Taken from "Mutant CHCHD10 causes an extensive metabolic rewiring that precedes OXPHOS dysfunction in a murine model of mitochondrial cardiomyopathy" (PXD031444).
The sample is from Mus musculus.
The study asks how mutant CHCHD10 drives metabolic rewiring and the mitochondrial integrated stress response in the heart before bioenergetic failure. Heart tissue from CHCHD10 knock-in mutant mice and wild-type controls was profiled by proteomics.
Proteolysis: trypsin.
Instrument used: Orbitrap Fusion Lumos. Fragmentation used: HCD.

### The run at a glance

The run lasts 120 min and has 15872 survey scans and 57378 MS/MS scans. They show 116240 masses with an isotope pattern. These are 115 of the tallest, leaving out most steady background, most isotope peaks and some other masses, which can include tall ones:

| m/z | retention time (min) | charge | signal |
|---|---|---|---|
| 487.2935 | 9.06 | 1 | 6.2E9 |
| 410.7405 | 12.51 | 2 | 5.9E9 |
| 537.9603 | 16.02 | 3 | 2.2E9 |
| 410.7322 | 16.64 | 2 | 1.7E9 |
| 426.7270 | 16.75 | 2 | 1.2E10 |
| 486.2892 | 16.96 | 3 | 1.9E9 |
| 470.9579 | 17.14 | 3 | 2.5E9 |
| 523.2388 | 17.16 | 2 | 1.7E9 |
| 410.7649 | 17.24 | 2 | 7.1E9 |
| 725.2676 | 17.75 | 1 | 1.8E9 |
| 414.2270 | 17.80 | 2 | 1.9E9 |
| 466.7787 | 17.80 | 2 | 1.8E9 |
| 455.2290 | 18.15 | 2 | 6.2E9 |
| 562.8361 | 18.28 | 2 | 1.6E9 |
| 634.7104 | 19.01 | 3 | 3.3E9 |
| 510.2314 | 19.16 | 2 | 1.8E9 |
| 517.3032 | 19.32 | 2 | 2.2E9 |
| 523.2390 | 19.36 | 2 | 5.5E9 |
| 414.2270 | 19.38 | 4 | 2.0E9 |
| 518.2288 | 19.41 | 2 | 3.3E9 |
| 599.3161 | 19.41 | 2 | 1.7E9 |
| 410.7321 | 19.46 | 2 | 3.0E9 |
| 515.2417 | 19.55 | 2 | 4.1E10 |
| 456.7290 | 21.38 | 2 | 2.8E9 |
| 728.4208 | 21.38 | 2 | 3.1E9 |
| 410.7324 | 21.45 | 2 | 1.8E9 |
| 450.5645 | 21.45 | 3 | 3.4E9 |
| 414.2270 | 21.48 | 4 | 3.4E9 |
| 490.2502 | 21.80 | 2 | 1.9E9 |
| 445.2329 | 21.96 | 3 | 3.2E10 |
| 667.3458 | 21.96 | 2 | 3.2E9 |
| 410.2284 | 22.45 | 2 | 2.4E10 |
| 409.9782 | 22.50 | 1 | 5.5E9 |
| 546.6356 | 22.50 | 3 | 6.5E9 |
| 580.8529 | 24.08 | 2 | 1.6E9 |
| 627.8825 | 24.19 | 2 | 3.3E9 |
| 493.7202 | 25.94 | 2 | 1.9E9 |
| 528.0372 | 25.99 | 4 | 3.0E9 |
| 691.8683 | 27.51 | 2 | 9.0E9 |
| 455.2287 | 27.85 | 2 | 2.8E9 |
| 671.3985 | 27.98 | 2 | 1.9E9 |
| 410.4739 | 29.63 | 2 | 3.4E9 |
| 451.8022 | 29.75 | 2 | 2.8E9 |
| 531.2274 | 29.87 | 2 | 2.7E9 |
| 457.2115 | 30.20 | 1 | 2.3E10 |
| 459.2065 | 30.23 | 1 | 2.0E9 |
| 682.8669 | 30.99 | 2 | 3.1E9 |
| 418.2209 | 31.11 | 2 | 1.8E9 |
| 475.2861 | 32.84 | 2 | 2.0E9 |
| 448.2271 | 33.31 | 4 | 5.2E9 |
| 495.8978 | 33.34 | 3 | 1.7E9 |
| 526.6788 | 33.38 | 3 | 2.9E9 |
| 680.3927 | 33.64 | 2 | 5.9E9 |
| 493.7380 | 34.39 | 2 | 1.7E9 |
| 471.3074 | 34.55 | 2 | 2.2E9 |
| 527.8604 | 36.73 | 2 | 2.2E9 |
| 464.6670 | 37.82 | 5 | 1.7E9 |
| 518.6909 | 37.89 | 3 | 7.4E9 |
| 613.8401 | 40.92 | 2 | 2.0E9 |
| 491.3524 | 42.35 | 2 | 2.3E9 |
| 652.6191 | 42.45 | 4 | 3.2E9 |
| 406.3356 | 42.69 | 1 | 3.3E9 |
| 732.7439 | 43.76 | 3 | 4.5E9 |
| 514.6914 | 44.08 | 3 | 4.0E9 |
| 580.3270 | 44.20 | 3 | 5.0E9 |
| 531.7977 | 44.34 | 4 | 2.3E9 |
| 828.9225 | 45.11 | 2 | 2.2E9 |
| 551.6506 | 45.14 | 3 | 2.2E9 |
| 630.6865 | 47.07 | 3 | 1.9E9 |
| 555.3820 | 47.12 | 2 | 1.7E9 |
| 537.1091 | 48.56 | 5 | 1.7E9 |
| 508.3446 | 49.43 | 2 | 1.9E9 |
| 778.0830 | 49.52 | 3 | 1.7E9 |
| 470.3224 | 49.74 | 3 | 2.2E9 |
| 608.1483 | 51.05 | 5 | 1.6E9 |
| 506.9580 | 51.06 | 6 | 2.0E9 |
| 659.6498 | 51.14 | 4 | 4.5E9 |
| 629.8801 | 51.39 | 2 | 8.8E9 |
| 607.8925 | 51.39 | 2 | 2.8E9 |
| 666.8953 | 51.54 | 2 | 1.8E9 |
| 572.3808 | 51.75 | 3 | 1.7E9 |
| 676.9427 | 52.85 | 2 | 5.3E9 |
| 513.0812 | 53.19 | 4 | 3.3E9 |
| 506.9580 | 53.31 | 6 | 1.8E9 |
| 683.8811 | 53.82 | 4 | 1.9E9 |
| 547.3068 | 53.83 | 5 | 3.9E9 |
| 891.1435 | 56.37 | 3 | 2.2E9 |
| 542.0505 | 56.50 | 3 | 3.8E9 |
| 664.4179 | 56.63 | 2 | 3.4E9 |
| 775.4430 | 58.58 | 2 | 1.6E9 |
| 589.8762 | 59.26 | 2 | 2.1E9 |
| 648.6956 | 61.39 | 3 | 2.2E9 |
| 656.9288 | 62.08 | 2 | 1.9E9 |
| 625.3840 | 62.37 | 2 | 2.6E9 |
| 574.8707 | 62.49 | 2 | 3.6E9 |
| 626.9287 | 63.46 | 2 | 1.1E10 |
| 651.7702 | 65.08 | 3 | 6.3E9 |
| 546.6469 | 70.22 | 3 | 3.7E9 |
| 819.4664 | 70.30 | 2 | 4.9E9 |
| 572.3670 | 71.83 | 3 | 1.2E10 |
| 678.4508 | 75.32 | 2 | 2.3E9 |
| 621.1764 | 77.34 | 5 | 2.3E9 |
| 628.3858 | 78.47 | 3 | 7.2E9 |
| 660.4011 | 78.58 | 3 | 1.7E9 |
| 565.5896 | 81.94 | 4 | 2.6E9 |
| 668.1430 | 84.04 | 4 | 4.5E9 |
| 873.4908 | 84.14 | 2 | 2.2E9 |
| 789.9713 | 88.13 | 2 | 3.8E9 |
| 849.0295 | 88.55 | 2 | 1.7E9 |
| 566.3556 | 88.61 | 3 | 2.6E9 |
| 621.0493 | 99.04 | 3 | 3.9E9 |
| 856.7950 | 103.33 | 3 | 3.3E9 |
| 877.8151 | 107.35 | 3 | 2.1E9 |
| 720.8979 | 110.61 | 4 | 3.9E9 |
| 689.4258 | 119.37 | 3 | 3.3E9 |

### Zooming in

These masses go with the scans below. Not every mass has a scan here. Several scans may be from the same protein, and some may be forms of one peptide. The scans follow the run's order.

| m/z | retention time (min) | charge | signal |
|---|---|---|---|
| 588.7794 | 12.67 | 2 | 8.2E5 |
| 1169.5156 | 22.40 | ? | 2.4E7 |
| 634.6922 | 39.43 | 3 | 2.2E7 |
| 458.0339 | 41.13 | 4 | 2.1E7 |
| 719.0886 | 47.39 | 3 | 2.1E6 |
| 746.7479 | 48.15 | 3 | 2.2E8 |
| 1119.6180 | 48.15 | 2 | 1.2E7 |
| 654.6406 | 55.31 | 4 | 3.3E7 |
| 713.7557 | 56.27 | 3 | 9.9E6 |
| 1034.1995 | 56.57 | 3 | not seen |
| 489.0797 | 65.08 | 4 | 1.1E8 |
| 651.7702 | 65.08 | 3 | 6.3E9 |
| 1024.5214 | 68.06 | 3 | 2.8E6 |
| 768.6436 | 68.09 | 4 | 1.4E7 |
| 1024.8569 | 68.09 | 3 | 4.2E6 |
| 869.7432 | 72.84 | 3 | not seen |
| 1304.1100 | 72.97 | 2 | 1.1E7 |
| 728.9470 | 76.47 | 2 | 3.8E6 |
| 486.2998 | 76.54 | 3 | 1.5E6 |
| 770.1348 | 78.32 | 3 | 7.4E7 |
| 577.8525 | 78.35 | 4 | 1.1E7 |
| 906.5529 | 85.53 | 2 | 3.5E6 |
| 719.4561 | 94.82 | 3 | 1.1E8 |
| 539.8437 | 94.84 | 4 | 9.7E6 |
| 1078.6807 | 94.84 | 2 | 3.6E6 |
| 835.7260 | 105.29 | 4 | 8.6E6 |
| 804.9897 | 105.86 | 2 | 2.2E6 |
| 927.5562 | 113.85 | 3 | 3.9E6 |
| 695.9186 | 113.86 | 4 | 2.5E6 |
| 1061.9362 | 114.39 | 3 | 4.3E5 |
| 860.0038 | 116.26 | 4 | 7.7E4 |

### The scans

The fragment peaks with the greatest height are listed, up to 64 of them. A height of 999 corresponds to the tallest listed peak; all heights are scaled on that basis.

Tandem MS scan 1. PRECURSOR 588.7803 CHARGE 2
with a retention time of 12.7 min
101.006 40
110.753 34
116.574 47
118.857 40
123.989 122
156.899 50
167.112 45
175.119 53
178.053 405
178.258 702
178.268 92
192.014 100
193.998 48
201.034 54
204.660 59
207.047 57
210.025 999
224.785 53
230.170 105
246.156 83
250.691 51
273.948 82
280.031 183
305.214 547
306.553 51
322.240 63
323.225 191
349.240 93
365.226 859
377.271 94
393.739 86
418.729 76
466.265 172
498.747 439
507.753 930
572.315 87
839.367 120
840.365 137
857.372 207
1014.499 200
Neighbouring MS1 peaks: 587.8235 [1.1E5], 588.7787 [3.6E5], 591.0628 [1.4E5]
Ion assignments: -
Shortlist: not identified

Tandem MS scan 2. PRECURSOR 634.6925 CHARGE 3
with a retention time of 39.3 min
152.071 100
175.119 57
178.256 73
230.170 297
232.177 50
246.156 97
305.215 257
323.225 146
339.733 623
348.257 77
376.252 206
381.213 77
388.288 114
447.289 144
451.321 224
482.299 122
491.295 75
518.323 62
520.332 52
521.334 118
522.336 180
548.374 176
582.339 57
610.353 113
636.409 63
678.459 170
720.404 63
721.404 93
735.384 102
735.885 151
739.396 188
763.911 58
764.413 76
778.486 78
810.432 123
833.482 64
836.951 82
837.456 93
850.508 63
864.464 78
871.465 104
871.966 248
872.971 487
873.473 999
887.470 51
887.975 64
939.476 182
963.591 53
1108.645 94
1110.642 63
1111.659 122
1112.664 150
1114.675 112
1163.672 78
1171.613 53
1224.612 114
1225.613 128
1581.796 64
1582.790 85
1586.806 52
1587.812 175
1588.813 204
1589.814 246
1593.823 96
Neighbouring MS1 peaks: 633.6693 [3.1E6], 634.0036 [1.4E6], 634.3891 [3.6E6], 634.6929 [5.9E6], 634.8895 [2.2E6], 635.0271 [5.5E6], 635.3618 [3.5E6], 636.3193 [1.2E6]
Ion assignments:
y1 451.321
y3 678.459
y3(2+) 339.733
y5 850.508
y6 963.591
y6(2+) 482.299
y8 1163.672
y8(2+) 582.339
y11(2+) 763.911
b1 376.252
b2 447.289
b3 610.353
b4 739.396
b5 810.432
b6 939.476
b9 1224.612
y5-17 833.482
a1 348.257
intact tag 305.215
y11(2+)+i 764.413
b9+i 1225.613
Shortlist:
* [TMTpro]-AAYEAELGDARK[TMTpro], very strong
From: Prelamin-A/C (Lmna, P48678)

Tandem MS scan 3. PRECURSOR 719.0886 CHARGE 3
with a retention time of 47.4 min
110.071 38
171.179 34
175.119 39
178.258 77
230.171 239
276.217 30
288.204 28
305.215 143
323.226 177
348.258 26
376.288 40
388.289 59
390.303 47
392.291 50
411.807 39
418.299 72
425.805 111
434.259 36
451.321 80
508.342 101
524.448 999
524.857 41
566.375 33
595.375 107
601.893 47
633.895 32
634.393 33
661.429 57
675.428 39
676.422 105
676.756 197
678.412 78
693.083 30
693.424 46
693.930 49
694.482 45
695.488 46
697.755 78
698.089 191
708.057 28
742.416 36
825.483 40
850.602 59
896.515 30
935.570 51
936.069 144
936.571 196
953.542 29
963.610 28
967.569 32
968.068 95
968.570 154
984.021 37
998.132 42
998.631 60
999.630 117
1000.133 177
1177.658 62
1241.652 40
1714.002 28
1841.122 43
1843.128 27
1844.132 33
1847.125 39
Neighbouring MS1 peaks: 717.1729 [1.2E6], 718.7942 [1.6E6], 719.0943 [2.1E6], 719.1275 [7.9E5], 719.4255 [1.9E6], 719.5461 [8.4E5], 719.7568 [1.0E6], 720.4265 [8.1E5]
Ion assignments:
y1 451.321
y2 508.342
y3 595.375
y4 742.416
b1 418.299
b2 850.602
b2(2+) 425.805
b4(2+) 524.857
b6(2+) 633.895
y4-64 678.412
y5-64 825.483
y6-64 896.515
y9-64 1241.652
a1 390.303
precursor-64(3+) 697.755
intact tag 305.215
b6(2+)+i 634.393
precursor-64(3+)+i 698.089
Shortlist:
* [TMTpro]-LK[TMTpro]PTM[Oxidation]AFM[Oxidation]SGK[TMTpro], strong
From: Hydroxysteroid dehydrogenase-like protein 2 (Hsdl2, Q2TPA8)

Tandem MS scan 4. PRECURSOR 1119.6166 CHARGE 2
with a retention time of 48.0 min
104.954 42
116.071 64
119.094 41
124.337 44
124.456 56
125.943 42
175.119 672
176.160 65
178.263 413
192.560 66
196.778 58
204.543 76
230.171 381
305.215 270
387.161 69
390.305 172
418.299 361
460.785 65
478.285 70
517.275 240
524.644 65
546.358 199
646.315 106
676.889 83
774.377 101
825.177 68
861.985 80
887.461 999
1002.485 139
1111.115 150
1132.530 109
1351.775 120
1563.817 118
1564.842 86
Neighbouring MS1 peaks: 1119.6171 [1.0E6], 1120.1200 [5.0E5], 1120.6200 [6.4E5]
Ion assignments:
y1 175.119
y4 517.275
y5 646.315
y6 774.377
y7 887.461
y8 1002.485
b1 418.299
b2 546.358
b6 1351.775
y3-17 387.161
a1 390.305
intact tag 305.215
Shortlist:
* [TMTpro]-LQEK[TMTpro]EDLQELNDR, very strong
From: Prelamin-A/C (Lmna, P48678)

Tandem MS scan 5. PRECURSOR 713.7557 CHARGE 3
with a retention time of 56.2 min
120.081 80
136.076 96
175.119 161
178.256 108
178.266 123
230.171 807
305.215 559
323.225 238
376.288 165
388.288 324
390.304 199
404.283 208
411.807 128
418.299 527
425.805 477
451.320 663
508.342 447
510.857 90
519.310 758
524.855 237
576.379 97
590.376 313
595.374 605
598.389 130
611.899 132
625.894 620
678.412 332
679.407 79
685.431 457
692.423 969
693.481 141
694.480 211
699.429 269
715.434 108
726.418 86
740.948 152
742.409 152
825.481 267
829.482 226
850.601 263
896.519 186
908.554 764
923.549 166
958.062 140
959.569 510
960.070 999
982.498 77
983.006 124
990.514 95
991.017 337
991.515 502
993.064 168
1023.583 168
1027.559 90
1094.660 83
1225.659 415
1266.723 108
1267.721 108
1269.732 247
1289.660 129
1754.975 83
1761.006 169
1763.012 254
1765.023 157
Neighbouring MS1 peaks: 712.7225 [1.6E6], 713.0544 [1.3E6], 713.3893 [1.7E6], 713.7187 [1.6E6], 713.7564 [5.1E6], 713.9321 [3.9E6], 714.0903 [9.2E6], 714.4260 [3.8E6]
Compared with scan 3, the neutral mass is about 16.00 Da lighter. Recurring here: that scan's b1, b2, b2(2+), b4(2+), y1, y2, y3 and y4. Moved by the same mass, divided by the ion's charge: scan 3's b6(2+) to 625.894.
Ion assignments:
y1 451.320
y2 508.342
y3 595.374
y4 742.409
y9 1289.660
b1 418.299
b2 850.601
b2(2+) 425.805
b4(2+) 524.855
b5(2+) 590.376
b6(2+) 625.894
b7(2+) 699.429
y4-64 678.412
y5-64 825.481
y6-64 896.519
y7-64 1027.559
y9-64 1225.659
a1 390.304
precursor-64(3+) 692.423
imm(F) 120.081
intact tag 305.215
Shortlist:
* [TMTpro]-LK[TMTpro]PTMAFM[Oxidation]SGK[TMTpro], very strong
From: Hydroxysteroid dehydrogenase-like protein 2 (Hsdl2, Q2TPA8)

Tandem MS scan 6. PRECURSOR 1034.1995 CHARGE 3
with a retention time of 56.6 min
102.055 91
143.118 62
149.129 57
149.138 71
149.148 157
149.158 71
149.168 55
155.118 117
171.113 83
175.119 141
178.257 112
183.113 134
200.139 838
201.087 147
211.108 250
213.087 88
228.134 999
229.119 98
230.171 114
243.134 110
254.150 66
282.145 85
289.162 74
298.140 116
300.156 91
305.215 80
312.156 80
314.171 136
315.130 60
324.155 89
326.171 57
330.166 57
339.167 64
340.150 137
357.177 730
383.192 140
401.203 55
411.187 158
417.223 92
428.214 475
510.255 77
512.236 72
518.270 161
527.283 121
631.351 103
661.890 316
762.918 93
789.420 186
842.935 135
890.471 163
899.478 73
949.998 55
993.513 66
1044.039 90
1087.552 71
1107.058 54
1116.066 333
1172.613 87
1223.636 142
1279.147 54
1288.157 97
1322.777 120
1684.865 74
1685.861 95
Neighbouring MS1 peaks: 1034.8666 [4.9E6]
Ion assignments:
y1 175.119
y2 289.162
y3 417.223
y4 518.270
y5 631.351
y7 789.420
y8 890.471
y9 1322.777
y9(2+) 661.890
y11(2+) 762.918
y12 1684.865
y12(2+) 842.935
y13(2+) 899.478
y14(2+) 949.998
y15(2+) 993.513
y16(2+) 1044.039
y17(2+) 1087.552
y18(2+) 1116.066
y19(2+) 1172.613
b2 228.134
b3 357.177
b4 428.214
b5 527.283
y18-18(2+) 1107.058
y21-17(2+) 1279.147
b2-17 211.108
b3-18 339.167
b3-17 340.150
b4-17 411.187
b5-17 510.255
a2 200.139
int(AV-28) 143.118
int(AV) 171.113
int(EA) 201.087
int(VE) 229.119
int(LE) 243.134
int(EAV-18) 282.145
int(EAV) 300.156
int(VET-18) 312.156
int(LEA) 314.171
int(VET) 330.166
int(AVET) 401.203
imm(E) 102.055
intact tag 305.215
y12+i 1685.861
Shortlist:
* NLEAVETLGSTSTIC[Carbamidomethyl]SDK[TMTpro]TGTLTQNR, very strong
From: Sodium/potassium-transporting ATPase subunit alpha-1 (Atp1a1, Q8VDN2) (or a close relative)

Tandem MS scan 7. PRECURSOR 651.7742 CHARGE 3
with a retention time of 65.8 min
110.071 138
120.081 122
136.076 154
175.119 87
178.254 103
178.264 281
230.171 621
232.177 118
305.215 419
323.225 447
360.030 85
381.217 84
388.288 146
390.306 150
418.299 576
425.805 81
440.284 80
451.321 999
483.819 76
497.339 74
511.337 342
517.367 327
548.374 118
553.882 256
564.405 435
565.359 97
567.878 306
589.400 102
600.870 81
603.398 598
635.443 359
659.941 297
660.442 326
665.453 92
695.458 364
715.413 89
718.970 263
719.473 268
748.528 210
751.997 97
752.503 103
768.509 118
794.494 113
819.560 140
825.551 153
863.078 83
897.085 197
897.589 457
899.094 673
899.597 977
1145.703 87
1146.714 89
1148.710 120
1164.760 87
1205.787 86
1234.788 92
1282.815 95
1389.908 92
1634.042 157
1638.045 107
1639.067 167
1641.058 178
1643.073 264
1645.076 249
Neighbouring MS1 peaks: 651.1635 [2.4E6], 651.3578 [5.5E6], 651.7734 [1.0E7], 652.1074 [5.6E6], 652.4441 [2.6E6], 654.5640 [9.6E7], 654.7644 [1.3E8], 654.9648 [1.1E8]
Ion assignments:
y1 451.321
y2 564.405
y3 635.443
y4 748.528
y5 819.560
y9(2+) 768.509
b1 418.299
b2(2+) 425.805
b4(2+) 511.337
b5(2+) 567.878
b6 1205.787
b6(2+) 603.398
b7(2+) 659.941
b8 1389.908
b8(2+) 695.458
b9(2+) 751.997
a1 390.306
intact tag 305.215
b7(2+)+i 660.442
b9(2+)+i 752.503
Shortlist:
* [TMTpro]-IK[TMTpro]GNIALAIK[TMTpro], very strong
From: Hydroxysteroid dehydrogenase-like protein 2 (Hsdl2, Q2TPA8)

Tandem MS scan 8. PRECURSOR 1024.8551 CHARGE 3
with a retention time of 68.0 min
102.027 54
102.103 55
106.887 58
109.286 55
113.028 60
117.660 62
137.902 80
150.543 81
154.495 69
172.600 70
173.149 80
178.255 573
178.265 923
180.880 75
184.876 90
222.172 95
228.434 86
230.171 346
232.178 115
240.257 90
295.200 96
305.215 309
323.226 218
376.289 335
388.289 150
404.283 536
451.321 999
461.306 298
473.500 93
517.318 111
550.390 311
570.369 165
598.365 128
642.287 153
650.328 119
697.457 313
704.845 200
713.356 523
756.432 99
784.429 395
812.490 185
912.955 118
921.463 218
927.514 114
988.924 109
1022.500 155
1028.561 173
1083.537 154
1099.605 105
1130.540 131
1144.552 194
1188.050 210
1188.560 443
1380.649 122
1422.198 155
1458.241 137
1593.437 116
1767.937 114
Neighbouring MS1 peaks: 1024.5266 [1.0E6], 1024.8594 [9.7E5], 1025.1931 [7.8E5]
Ion assignments:
y1 451.321
y2 550.390
y3 697.457
y4 812.490
y5 927.514
y6 1028.561
y7 1099.605
b1 404.283
b2 461.306
b3 598.365
b5 784.429
b8 1083.537
b11(2+) 713.356
b15(2+) 921.463
b17(2+) 1022.500
b19(2+) 1130.540
b20(2+) 1188.050
y9-18(2+) 650.328
b11-17(2+) 704.845
b15-17(2+) 912.955
a1 376.289
a3 570.369
a5 756.432
int(PSDRAD) 642.287
intact tag 305.215
b20(2+)+i 1188.560
Shortlist:
* [TMTpro]-VGHGEPSDRADVVMSMATDDFVK[TMTpro] via the M+1 peak, very strong
From: Hydroxysteroid dehydrogenase-like protein 2 (Hsdl2, Q2TPA8)

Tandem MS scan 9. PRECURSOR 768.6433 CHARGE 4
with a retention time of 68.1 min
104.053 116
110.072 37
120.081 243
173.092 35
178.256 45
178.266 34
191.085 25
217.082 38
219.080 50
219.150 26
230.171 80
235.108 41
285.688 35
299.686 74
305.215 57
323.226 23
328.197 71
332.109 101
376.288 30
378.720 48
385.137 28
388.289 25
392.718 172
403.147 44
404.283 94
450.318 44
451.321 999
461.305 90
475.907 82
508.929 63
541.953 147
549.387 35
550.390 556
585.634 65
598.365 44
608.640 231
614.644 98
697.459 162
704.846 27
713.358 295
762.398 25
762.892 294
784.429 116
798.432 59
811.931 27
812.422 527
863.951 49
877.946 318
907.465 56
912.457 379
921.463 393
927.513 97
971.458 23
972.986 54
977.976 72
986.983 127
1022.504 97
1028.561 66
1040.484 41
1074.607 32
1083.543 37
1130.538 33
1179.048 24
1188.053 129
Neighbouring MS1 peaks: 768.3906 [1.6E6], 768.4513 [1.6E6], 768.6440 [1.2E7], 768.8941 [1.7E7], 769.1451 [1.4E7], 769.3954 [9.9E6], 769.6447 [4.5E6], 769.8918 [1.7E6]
Ion assignments:
y1 451.321
y2 550.390
y3 697.459
y5 927.513
y6 1028.561
b1 404.283
b2 461.305
b3 598.365
b3(2+) 299.686
b4(2+) 328.197
b5 784.429
b5(2+) 392.718
b8 1083.543
b11(2+) 713.358
b11(3+) 475.907
b12(2+) 762.892
b12(3+) 508.929
b13(2+) 812.422
b13(3+) 541.953
b14(2+) 877.946
b14(3+) 585.634
b15(2+) 921.463
b15(3+) 614.644
b16(2+) 986.983
b17(2+) 1022.504
b19(2+) 1130.538
b20(2+) 1188.053
b11-17(2+) 704.846
b15-18(2+) 912.457
b16-18(2+) 977.976
b20-18(2+) 1179.048
a1 376.288
int(AT) 173.092
int(MS-28) 191.085
int(TD) 217.082
int(MS) 219.080
int(TDD) 332.109
int(ATDD) 403.147
imm(M) 104.053
imm(H) 110.072
imm(F) 120.081
intact tag 305.215
Shortlist:
* [TMTpro]-VGHGEPSDRADVVMSMATDDFVK[TMTpro], very strong
From: Hydroxysteroid dehydrogenase-like protein 2 (Hsdl2, Q2TPA8)

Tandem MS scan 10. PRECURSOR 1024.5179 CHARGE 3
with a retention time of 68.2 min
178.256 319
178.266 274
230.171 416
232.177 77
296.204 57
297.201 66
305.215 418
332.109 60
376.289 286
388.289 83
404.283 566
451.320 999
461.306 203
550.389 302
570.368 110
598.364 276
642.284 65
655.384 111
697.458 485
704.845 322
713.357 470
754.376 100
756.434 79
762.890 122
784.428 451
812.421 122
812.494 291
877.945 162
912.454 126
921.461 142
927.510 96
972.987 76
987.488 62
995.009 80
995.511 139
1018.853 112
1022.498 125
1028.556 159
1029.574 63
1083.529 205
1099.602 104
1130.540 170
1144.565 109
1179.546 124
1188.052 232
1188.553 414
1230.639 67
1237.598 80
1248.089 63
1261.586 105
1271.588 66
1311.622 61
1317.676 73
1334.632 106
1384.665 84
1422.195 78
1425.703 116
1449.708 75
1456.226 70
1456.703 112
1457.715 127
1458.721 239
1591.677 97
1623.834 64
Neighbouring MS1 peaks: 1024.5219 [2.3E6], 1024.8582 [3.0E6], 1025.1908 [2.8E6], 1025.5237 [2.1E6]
Same neutral mass as scan 9, at another charge and at about the same time. Shared peaks include that scan's b17(2+), b19(2+), b20(2+), y1, y2, y3, y5 and y6.
Ion assignments:
y1 451.320
y2 550.389
y3 697.458
y5 927.510
y6 1028.556
y7 1099.602
y8 1230.639
y9 1317.676
y15(2+) 995.009
y18(2+) 1144.565
y20(2+) 1237.598
y22(2+) 1334.632
b1 404.283
b2 461.306
b3 598.364
b4 655.384
b5 784.428
b11 1425.703
b11(2+) 713.357
b12(2+) 762.890
b13 1623.834
b13(2+) 812.421
b14(2+) 877.945
b15(2+) 921.461
b17(2+) 1022.498
b19(2+) 1130.540
b20(2+) 1188.052
b21(2+) 1261.586
b11-17(2+) 704.845
b12-17(2+) 754.376
b15-18(2+) 912.454
b20-17(2+) 1179.546
a1 376.289
a3 570.368
a5 756.434
precursor-17(3+) 1018.853
int(TDD) 332.109
int(PSDRAD) 642.284
intact tag 305.215
y15(2+)+i 995.511
b20(2+)+i 1188.553
Shortlist:
* [TMTpro]-VGHGEPSDRADVVMSMATDDFVK[TMTpro], very strong
From: Hydroxysteroid dehydrogenase-like protein 2 (Hsdl2, Q2TPA8)

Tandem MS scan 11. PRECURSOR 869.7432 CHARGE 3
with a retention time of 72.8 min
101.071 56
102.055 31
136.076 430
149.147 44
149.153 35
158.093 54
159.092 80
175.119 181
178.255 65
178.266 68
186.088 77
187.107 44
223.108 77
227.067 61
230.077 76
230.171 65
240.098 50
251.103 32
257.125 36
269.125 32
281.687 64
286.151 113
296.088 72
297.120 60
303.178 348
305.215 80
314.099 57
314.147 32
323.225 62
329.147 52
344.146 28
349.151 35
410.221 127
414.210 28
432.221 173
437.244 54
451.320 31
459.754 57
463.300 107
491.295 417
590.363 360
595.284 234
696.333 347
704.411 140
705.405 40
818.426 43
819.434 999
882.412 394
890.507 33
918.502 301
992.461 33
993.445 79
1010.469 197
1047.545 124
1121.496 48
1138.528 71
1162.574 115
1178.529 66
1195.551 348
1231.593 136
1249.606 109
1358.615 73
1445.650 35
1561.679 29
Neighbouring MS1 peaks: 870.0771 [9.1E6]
Ion assignments:
y1 175.119
y2 303.178
y3 432.221
y4 595.284
y5 696.333
y6 882.412
y7 1010.469
y8 1138.528
y9 1195.551
y10 1358.615
y11 1445.650
b1 491.295
b2 590.363
b3 704.411
b4 819.434
b5 918.502
b6 1047.545
b7 1162.574
b8 1249.606
y1-17 158.093
y2-17 286.151
y3-18 414.210
y7-18 992.461
y7-17 993.445
y8-17 1121.496
y9-17 1178.529
b8-18 1231.593
a1 463.300
a5 890.507
int(GQ) 186.088
int(SY-28) 223.108
int(ND) 230.077
int(SY) 251.103
int(QQ) 257.125
int(GQQ) 314.147
int(VND) 329.147
int(DVE) 344.146
int(YGQ) 349.151
imm(Q) 101.071
imm(E) 102.055
imm(Y) 136.076
imm(W) 159.092
intact tag 305.215
Shortlist:
* [TMTpro]-WVNDVEDSYGQQWTYEQR, very strong
From: Sodium/potassium-transporting ATPase subunit alpha-1 (Atp1a1, Q8VDN2)

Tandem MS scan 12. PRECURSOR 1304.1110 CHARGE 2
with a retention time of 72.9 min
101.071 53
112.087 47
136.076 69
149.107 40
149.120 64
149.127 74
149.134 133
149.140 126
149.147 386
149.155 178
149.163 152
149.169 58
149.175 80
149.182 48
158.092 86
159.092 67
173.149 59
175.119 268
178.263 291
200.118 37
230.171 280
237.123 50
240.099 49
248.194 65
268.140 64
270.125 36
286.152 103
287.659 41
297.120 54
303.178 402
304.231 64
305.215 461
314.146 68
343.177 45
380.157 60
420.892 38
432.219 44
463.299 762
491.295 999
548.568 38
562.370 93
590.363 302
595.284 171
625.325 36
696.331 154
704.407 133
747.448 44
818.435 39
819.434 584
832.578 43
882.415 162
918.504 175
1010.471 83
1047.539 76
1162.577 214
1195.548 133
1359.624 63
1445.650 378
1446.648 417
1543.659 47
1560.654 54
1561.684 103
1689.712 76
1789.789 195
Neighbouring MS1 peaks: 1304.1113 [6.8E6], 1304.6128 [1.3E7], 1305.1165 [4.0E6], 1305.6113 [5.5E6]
The same neutral mass as scan 11, at another charge and at about the same time. Shared peaks include scan 11's y2, y3, y4, y5, y6, y7, y9 and y11.
Ion assignments:
y1 175.119
y2 303.178
y3 432.219
y4 595.284
y5 696.331
y6 882.415
y7 1010.471
y9 1195.548
y11 1445.650
y12 1560.654
y13 1689.712
b1 491.295
b2 590.363
b3 704.407
b4 819.434
b5 918.504
b6 1047.539
b7 1162.577
y1-17 158.092
y2-17 286.152
y12-17 1543.659
a1 463.299
a2 562.370
int(GQQ) 314.146
imm(Q) 101.071
imm(R-17) 112.087
imm(Y) 136.076
imm(W) 159.092
intact tag 305.215
y11+i 1446.648
Shortlist:
* [TMTpro]-WVNDVEDSYGQQWTYEQR, very strong
From: Sodium/potassium-transporting ATPase subunit alpha-1 (Atp1a1, Q8VDN2)

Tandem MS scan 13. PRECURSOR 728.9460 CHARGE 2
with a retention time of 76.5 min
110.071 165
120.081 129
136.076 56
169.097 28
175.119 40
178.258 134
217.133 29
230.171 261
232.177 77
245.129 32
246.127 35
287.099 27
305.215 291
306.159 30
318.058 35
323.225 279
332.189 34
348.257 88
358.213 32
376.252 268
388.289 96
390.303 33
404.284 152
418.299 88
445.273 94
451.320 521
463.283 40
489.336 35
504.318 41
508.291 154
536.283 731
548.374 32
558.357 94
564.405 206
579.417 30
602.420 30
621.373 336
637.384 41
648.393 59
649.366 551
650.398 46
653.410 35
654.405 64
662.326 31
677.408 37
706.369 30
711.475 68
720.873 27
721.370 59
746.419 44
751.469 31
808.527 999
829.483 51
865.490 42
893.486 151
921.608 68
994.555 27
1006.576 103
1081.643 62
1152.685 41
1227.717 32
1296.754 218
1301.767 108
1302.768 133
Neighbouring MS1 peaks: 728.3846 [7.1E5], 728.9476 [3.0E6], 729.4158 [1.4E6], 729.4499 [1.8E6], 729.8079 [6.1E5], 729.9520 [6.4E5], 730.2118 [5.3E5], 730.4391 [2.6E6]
Ion assignments:
y1 451.320
y2 564.405
y3 711.475
y4 808.527
y5 921.608
y6 1081.643
b1 376.252
b2 536.283
b3 649.366
b4 746.419
b5 893.486
b6 1006.576
a1 348.257
a2 508.291
a3 621.373
a5 865.490
int(PF-28) 217.133
int(PF) 245.129
int(IPF) 358.213
imm(F) 120.081
intact tag 305.215
Shortlist:
* [TMTpro]-AC[Carbamidomethyl]IPFLK[TMTpro], very strong
From: Hydroxysteroid dehydrogenase-like protein 2 (Hsdl2, Q2TPA8)

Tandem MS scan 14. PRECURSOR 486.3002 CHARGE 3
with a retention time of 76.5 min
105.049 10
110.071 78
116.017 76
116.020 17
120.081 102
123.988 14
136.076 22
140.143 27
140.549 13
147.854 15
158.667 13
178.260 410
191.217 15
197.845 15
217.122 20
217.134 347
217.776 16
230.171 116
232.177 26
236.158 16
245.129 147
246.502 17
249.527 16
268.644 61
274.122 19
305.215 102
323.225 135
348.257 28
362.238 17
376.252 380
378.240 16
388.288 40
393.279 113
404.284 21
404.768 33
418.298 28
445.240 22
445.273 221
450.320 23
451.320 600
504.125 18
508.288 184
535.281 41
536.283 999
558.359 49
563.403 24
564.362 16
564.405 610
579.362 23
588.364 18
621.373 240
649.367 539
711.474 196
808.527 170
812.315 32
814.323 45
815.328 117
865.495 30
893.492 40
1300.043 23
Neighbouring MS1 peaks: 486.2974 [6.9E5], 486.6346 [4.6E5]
Same neutral mass as scan 13, in a different charge state and at about the same time. Recurring here: that scan's b1, b2, b3, b5, y1, y2, y3 and y4.
Ion assignments:
y1 451.320
y2 564.405
y3 711.474
y4 808.527
y4(2+) 404.768
b1 376.252
b2 536.283
b3 649.367
b5 893.492
a1 348.257
a2 508.288
a3 621.373
a5 865.495
int(PF-28) 217.134
int(PF) 245.129
int(C[Carbamidomethyl]I) 274.122
imm(F) 120.081
intact tag 305.215
Shortlist:
* [TMTpro]-AC[Carbamidomethyl]IPFLK[TMTpro], very strong
From: Hydroxysteroid dehydrogenase-like protein 2 (Hsdl2, Q2TPA8)

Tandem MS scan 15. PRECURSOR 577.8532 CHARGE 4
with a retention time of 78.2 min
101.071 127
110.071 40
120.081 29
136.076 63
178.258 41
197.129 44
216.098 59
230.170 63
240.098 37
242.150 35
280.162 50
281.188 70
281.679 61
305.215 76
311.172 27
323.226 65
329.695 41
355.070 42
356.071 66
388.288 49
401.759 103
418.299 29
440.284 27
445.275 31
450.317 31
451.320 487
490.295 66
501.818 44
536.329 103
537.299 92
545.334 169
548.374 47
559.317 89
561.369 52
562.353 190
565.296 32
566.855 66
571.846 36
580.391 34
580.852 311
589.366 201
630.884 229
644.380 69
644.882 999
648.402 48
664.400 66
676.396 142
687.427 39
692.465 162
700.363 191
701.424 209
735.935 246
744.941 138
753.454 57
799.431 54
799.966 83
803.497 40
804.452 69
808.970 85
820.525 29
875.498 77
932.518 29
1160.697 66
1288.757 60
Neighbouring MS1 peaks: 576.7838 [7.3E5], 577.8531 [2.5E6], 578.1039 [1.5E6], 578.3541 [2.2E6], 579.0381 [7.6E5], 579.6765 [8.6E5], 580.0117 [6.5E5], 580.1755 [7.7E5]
Ion assignments:
y1 451.320
y3 692.465
y4 820.525
b1 418.299
b4(2+) 401.759
b5(2+) 445.275
b6(2+) 501.818
b7(2+) 545.334
b8 1160.697
b8(2+) 580.852
b9 1288.757
b9(2+) 644.882
b10(2+) 701.424
b11(2+) 744.941
b12(2+) 808.970
y2-18 561.369
y2-17 562.353
y2-17(2+) 281.679
y4-17 803.497
b7-18(2+) 536.329
b8-18(2+) 571.846
b11-18(2+) 735.935
b12-18(2+) 799.966
int(SQ) 216.098
int(QL) 242.150
imm(Q) 101.071
intact tag 305.215
Shortlist:
* [TMTpro]-IRIDSLSAQLSQLQK[TMTpro], very strong
From: Prelamin-A/C (Lmna, P48678)

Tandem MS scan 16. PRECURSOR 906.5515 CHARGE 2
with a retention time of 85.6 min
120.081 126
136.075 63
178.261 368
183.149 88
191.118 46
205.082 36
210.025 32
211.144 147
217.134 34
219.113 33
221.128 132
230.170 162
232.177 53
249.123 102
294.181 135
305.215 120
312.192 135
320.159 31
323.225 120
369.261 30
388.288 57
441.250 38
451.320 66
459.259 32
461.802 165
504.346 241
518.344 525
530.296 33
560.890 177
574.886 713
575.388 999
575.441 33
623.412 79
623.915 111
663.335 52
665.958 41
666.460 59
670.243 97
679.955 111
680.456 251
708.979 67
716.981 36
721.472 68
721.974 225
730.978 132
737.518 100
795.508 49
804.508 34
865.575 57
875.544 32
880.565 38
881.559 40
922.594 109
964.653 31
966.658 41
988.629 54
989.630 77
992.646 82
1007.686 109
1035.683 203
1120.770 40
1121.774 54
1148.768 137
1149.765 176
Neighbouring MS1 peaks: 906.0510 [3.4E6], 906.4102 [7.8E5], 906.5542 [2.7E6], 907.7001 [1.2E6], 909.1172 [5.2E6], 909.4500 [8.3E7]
Ion assignments: -
Shortlist: no peptide assigned

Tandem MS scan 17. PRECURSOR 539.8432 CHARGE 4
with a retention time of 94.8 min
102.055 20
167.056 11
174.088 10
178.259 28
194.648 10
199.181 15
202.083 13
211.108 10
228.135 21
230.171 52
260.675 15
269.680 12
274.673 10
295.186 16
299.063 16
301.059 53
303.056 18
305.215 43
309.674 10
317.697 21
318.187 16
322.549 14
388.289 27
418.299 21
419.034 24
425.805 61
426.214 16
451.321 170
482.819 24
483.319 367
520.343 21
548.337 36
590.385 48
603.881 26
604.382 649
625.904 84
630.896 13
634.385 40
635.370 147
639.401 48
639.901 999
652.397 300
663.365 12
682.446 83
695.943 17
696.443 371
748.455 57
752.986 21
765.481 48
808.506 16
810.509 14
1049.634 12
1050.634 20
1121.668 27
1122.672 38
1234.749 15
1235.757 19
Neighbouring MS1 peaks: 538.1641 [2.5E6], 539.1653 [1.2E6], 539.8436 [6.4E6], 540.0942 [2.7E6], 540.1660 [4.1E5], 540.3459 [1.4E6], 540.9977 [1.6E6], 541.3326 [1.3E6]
Ion assignments:
y1 451.321
y2(2+) 269.680
y3 652.397
y4 765.481
b1 418.299
b2(2+) 425.805
b3(2+) 483.319
b5(2+) 604.382
b6(2+) 639.901
b7(2+) 696.443
b8(2+) 752.986
y2-18 520.343
y2-18(2+) 260.675
y3-18 634.385
y3-17 635.370
y3-18(2+) 317.697
y3-17(2+) 318.187
y4-17 748.455
b6-18(2+) 630.896
int(NS-28) 174.088
int(NS) 202.083
int(LN) 228.135
int(K[TMTpro]D) 548.337
imm(E) 102.055
intact tag 305.215
Shortlist:
* [TMTpro]-LK[TMTpro]DLEALLNSK[TMTpro], very strong
From: Prelamin-A/C (Lmna, P48678)

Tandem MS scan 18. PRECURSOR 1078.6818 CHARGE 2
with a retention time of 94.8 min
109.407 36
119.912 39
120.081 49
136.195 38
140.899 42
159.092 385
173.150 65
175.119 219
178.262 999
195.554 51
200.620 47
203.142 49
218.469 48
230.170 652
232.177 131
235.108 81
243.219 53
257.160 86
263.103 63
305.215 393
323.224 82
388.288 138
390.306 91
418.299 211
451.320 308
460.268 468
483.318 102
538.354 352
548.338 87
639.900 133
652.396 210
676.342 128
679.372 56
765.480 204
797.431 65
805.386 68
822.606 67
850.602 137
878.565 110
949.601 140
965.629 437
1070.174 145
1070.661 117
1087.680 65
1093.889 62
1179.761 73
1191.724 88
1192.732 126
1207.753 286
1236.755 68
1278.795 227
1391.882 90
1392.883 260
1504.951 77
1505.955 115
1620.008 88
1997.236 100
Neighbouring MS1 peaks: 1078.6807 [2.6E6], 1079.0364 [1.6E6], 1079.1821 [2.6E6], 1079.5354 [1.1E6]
Same neutral mass as scan 17, at another charge and at about the same time. The peaks in common include that scan's b1, b6(2+), y1, y3 and y4.
Ion assignments:
y1 451.320
y2 538.354
y3 652.396
y4 765.480
y5 878.565
y6 949.601
y8 1191.724
b1 418.299
b2 850.602
b3 965.629
b5 1207.753
b6 1278.795
b6(2+) 639.900
b7 1391.882
b8 1504.951
a1 390.306
a2 822.606
a5 1179.761
precursor-17(2+) 1070.174
intact tag 305.215
y8+i 1192.732
b8+i 1505.955
Shortlist:
* [TMTpro]-LK[TMTpro]DLEALLNSK[TMTpro], very strong
From: Prelamin-A/C (Lmna, P48678)

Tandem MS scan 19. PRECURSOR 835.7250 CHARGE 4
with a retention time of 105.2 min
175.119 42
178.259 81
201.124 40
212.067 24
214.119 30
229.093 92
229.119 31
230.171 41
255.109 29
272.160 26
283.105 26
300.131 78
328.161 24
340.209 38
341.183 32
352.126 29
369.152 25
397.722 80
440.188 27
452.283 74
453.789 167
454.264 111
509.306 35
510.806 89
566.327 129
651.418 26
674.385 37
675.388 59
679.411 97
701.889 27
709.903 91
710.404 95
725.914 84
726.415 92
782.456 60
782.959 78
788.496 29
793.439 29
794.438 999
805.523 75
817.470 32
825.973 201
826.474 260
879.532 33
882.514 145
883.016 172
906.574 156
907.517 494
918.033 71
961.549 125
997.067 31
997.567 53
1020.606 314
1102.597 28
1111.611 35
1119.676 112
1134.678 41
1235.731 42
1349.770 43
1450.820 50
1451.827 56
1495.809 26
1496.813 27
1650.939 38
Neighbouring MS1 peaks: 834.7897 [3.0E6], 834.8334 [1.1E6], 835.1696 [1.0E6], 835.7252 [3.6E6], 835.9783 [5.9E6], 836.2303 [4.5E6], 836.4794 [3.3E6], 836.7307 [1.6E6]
Ion assignments:
y1 175.119
y4 805.523
y5 906.574
y5(2+) 453.789
y7 1134.678
y8 1235.731
y9 1349.770
y9(2+) 675.388
y10 1450.820
y10(2+) 725.914
y11(2+) 782.456
y12 1650.939
y12(2+) 825.973
y13(2+) 882.514
y14(2+) 918.033
y15(2+) 961.549
y16(2+) 997.067
b1 452.283
b2 509.306
b3 566.327
b4 679.411
b5 794.438
b6 907.517
b7 1020.606
b8 1119.676
y4-17 788.496
y18-17(2+) 1102.597
a4 651.418
a6 879.532
int(IS) 201.124
int(VN) 214.119
int(NN) 229.093
int(ID) 229.119
int(SAI) 272.160
int(NNA) 300.131
int(VNN) 328.161
y10(2+)+i 726.415
y11(2+)+i 782.959
y12(2+)+i 826.474
y13(2+)+i 883.016
y16(2+)+i 997.567
y10+i 1451.827
Shortlist:
* [TMTpro]-FGGIDILVNNASAISLTNTLDTPTK[TMTpro]R, very strong
From: Hydroxysteroid dehydrogenase-like protein 2 (Hsdl2, Q2TPA8)

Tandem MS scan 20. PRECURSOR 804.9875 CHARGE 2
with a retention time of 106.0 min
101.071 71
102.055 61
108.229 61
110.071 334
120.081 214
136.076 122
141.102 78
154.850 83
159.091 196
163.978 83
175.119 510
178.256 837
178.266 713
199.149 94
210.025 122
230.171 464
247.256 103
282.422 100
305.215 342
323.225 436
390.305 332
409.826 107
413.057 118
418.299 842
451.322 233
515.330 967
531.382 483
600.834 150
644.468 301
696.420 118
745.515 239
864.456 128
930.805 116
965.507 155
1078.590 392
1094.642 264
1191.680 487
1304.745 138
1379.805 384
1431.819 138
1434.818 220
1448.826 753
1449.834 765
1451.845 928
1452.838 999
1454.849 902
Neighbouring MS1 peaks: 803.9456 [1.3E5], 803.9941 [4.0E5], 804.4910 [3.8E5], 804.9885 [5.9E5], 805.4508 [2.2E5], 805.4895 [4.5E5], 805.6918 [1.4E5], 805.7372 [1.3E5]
Ion assignments:
y1 175.119
y4 515.330
y7 864.456
y8 965.507
y9 1078.590
y10 1191.680
b1 418.299
b2 531.382
b3 644.468
b4 745.515
b7 1094.642
b9-17 1304.745
a1 390.305
imm(Y) 136.076
intact tag 305.215
Shortlist:
* [TMTpro]-LLLTYADNILR, very strong
From: Peptide-N(4)-(N-acetyl-beta-glucosaminyl)asparagine amidase (Ngly1, Q9JI78)

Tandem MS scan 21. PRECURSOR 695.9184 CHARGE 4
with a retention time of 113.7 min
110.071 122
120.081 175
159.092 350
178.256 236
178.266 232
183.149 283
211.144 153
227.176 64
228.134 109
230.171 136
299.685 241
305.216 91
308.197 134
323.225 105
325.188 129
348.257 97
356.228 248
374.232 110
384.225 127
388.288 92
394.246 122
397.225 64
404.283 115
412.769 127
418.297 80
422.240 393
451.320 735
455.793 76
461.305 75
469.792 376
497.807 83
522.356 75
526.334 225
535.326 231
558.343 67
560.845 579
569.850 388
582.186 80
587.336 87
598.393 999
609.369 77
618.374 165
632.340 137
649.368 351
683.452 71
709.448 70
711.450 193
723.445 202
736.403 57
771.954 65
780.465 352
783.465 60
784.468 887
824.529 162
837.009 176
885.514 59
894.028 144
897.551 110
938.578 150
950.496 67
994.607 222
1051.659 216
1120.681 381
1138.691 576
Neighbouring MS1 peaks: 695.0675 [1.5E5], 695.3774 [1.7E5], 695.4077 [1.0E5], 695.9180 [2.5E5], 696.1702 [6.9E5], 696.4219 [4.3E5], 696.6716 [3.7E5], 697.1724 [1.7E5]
Ion assignments:
y1 451.320
y2 598.393
y3 784.468
y4 897.551
y5 994.607
y5(2+) 497.807
b1 404.283
b2 461.305
b3(2+) 299.685
b4 711.450
b4(2+) 356.228
b5 824.529
b5(2+) 412.769
b6 938.578
b6(2+) 469.792
b7 1051.659
b7(2+) 526.334
b8 1138.691
b8(2+) 569.850
b9(2+) 618.374
b11(2+) 723.445
b12(2+) 780.465
b13(2+) 837.009
b14(2+) 894.028
y3-17(2+) 384.225
b8-18 1120.681
b8-18(2+) 560.845
b9-18(2+) 609.369
b12-17(2+) 771.954
b14-17(2+) 885.514
a4 683.452
int(PL-28) 183.149
int(PL) 211.144
int(IL) 227.176
int(LN) 228.134
int(PPL) 308.197
int(PLN) 325.188
int(PLW) 397.225
int(PPLN) 422.240
int(PPLNL) 535.326
int(PPLNLN) 649.368
imm(H) 110.071
imm(F) 120.081
imm(W) 159.092
intact tag 305.216
Shortlist:
* [TMTpro]-VGHILNLSPPLNLNPLWFK[TMTpro], very strong
From: Hydroxysteroid dehydrogenase-like protein 2 (Hsdl2, Q2TPA8)

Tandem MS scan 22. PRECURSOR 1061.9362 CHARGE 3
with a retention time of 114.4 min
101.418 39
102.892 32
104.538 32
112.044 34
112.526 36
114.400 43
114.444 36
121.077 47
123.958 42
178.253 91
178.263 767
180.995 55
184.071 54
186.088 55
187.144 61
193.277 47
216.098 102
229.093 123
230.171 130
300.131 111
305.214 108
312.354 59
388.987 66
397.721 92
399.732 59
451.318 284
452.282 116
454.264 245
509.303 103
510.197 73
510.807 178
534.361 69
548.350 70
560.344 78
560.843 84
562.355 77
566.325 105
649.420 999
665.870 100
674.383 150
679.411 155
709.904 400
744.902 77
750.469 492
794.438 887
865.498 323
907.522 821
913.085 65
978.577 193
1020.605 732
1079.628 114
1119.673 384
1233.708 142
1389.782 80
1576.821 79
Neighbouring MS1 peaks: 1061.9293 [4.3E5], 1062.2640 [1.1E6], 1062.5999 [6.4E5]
Compared with scan 19, this peptide measures about 156.08 Da lighter. Recurring here: that scan's b1, b2, b3, b4, b5, b6, b7 and b8. Moved by the same mass: that scan's y7 to 978.577 (y6 here), y8 to 1079.628 (y7 here).
Ion assignments:
y1 451.318
y3 649.420
y4 750.469
y5 865.498
y6 978.577
y7 1079.628
b1 452.282
b2 509.303
b3 566.325
b4 679.411
b5 794.438
b6 907.522
b7 1020.605
b8 1119.673
b9 1233.708
y2-18 534.361
y10-18 1389.782
int(NA) 186.088
int(TN) 216.098
int(NN) 229.093
int(NNA) 300.131
intact tag 305.214
Shortlist:
* [TMTpro]-FGGIDILVNNASAISLTNTLDTPTK[TMTpro], very strong
From: Hydroxysteroid dehydrogenase-like protein 2 (Hsdl2, Q2TPA8)

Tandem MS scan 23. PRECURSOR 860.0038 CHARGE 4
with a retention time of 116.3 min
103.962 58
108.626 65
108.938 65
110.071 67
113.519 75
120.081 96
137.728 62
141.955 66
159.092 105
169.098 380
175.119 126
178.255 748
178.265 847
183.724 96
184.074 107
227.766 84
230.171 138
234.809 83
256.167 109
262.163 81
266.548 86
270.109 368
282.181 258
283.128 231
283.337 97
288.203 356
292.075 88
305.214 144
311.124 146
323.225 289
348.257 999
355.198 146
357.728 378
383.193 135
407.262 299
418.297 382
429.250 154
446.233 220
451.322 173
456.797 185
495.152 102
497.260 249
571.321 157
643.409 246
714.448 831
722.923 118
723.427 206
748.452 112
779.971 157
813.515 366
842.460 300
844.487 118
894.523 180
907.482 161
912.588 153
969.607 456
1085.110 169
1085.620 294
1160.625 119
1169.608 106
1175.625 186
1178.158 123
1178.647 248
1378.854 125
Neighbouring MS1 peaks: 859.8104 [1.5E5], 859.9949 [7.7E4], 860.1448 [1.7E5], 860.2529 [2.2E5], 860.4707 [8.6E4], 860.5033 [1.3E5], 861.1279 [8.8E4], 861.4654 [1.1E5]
Ion assignments:
y1 175.119
y4 497.260
y6 723.427
y10 1175.625
y17(2+) 907.482
y22(2+) 1178.158
y24(3+) 842.460
b1 418.297
b4 643.409
b5 714.448
b6 813.515
b7 912.588
b8 969.607
y20-18(2+) 1085.110
int(VVG) 256.167
int(IPA) 282.181
int(GPVT) 355.198
int(PAIF) 429.250
imm(H) 110.071
imm(F) 120.081
intact tag 305.214
y20-18(2+)+i 1085.620
Shortlist:
* [TMTpro]-LPAGAVVGIPAIFLGGPVTNIEHSVIIHGQR, strong
From: Transmembrane protein 177 (Tmem177, Q8BPE4)

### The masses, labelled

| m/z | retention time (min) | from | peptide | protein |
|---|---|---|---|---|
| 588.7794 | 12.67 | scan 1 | not assigned | - |
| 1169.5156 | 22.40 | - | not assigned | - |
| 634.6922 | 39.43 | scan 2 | [TMTpro]-AAYEAELGDARK[TMTpro] | Lmna |
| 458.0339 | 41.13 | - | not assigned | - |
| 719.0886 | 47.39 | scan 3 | [TMTpro]-LK[TMTpro]PTM[Oxidation]AFM[Oxidation]SGK[TMTpro] | Hsdl2 |
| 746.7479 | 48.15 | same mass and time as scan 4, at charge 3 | [TMTpro]-LQEK[TMTpro]EDLQELNDR | Lmna |
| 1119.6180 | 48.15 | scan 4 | [TMTpro]-LQEK[TMTpro]EDLQELNDR | Lmna |
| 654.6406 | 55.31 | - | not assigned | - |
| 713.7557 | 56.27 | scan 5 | [TMTpro]-LK[TMTpro]PTMAFM[Oxidation]SGK[TMTpro] | Hsdl2 |
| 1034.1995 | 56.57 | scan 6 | NLEAVETLGSTSTIC[Carbamidomethyl]SDK[TMTpro]TGTLTQNR | Atp1a1 (or a close relative) |
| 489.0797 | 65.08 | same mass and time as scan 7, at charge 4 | [TMTpro]-IK[TMTpro]GNIALAIK[TMTpro] | Hsdl2 |
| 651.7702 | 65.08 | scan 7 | [TMTpro]-IK[TMTpro]GNIALAIK[TMTpro] | Hsdl2 |
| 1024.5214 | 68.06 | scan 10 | [TMTpro]-VGHGEPSDRADVVMSMATDDFVK[TMTpro] | Hsdl2 |
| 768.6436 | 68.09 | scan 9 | [TMTpro]-VGHGEPSDRADVVMSMATDDFVK[TMTpro] | Hsdl2 |
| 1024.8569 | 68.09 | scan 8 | [TMTpro]-VGHGEPSDRADVVMSMATDDFVK[TMTpro] via the M+1 peak | Hsdl2 |
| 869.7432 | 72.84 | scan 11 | [TMTpro]-WVNDVEDSYGQQWTYEQR | Atp1a1 |
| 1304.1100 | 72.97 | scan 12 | [TMTpro]-WVNDVEDSYGQQWTYEQR | Atp1a1 |
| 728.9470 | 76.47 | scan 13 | [TMTpro]-AC[Carbamidomethyl]IPFLK[TMTpro] | Hsdl2 |
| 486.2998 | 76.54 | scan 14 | [TMTpro]-AC[Carbamidomethyl]IPFLK[TMTpro] | Hsdl2 |
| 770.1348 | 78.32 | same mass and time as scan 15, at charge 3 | [TMTpro]-IRIDSLSAQLSQLQK[TMTpro] | Lmna |
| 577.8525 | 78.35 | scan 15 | [TMTpro]-IRIDSLSAQLSQLQK[TMTpro] | Lmna |
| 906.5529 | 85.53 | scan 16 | not assigned | - |
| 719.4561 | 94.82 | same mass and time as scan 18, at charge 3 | [TMTpro]-LK[TMTpro]DLEALLNSK[TMTpro] | Lmna |
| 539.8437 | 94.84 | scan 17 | [TMTpro]-LK[TMTpro]DLEALLNSK[TMTpro] | Lmna |
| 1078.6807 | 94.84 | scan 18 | [TMTpro]-LK[TMTpro]DLEALLNSK[TMTpro] | Lmna |
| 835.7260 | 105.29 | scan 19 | [TMTpro]-FGGIDILVNNASAISLTNTLDTPTK[TMTpro]R | Hsdl2 |
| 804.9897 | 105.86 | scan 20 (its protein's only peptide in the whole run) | [TMTpro]-LLLTYADNILR | Ngly1 (rests on one peptide) |
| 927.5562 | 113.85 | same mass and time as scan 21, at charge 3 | [TMTpro]-VGHILNLSPPLNLNPLWFK[TMTpro] | Hsdl2 |
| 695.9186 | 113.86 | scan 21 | [TMTpro]-VGHILNLSPPLNLNPLWFK[TMTpro] | Hsdl2 |
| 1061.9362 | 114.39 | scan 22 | [TMTpro]-FGGIDILVNNASAISLTNTLDTPTK[TMTpro] | Hsdl2 |
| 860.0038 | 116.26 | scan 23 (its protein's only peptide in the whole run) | [TMTpro]-LPAGAVVGIPAIFLGGPVTNIEHSVIIHGQR | Tmem177 (rests on one peptide) |

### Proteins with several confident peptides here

- Scans 2, 4, 15, 17 and 18: 4 peptides of Prelamin-A/C (Lmna, P48678). These scans cover residues 29-41, 79-90, 134-144 and 297-311 of its 665 residues.
- Scans 3, 5, 7, 8, 9, 10, 13, 14, 19, 21 and 22: 7 peptides of Hydroxysteroid dehydrogenase-like protein 2 (Hsdl2, Q2TPA8). These scans cover residues 92-117, 135-141, 145-163, 428-450, 456-466 and 469-478 of its 490 residues.
- Scans 6, 11 and 12: 2 peptides of Sodium/potassium-transporting ATPase subunit alpha-1 (Atp1a1, Q8VDN2). These scans cover residues 360-385 and 894-911 of its 1023 residues. 1 of the peptides could also come from a close relative.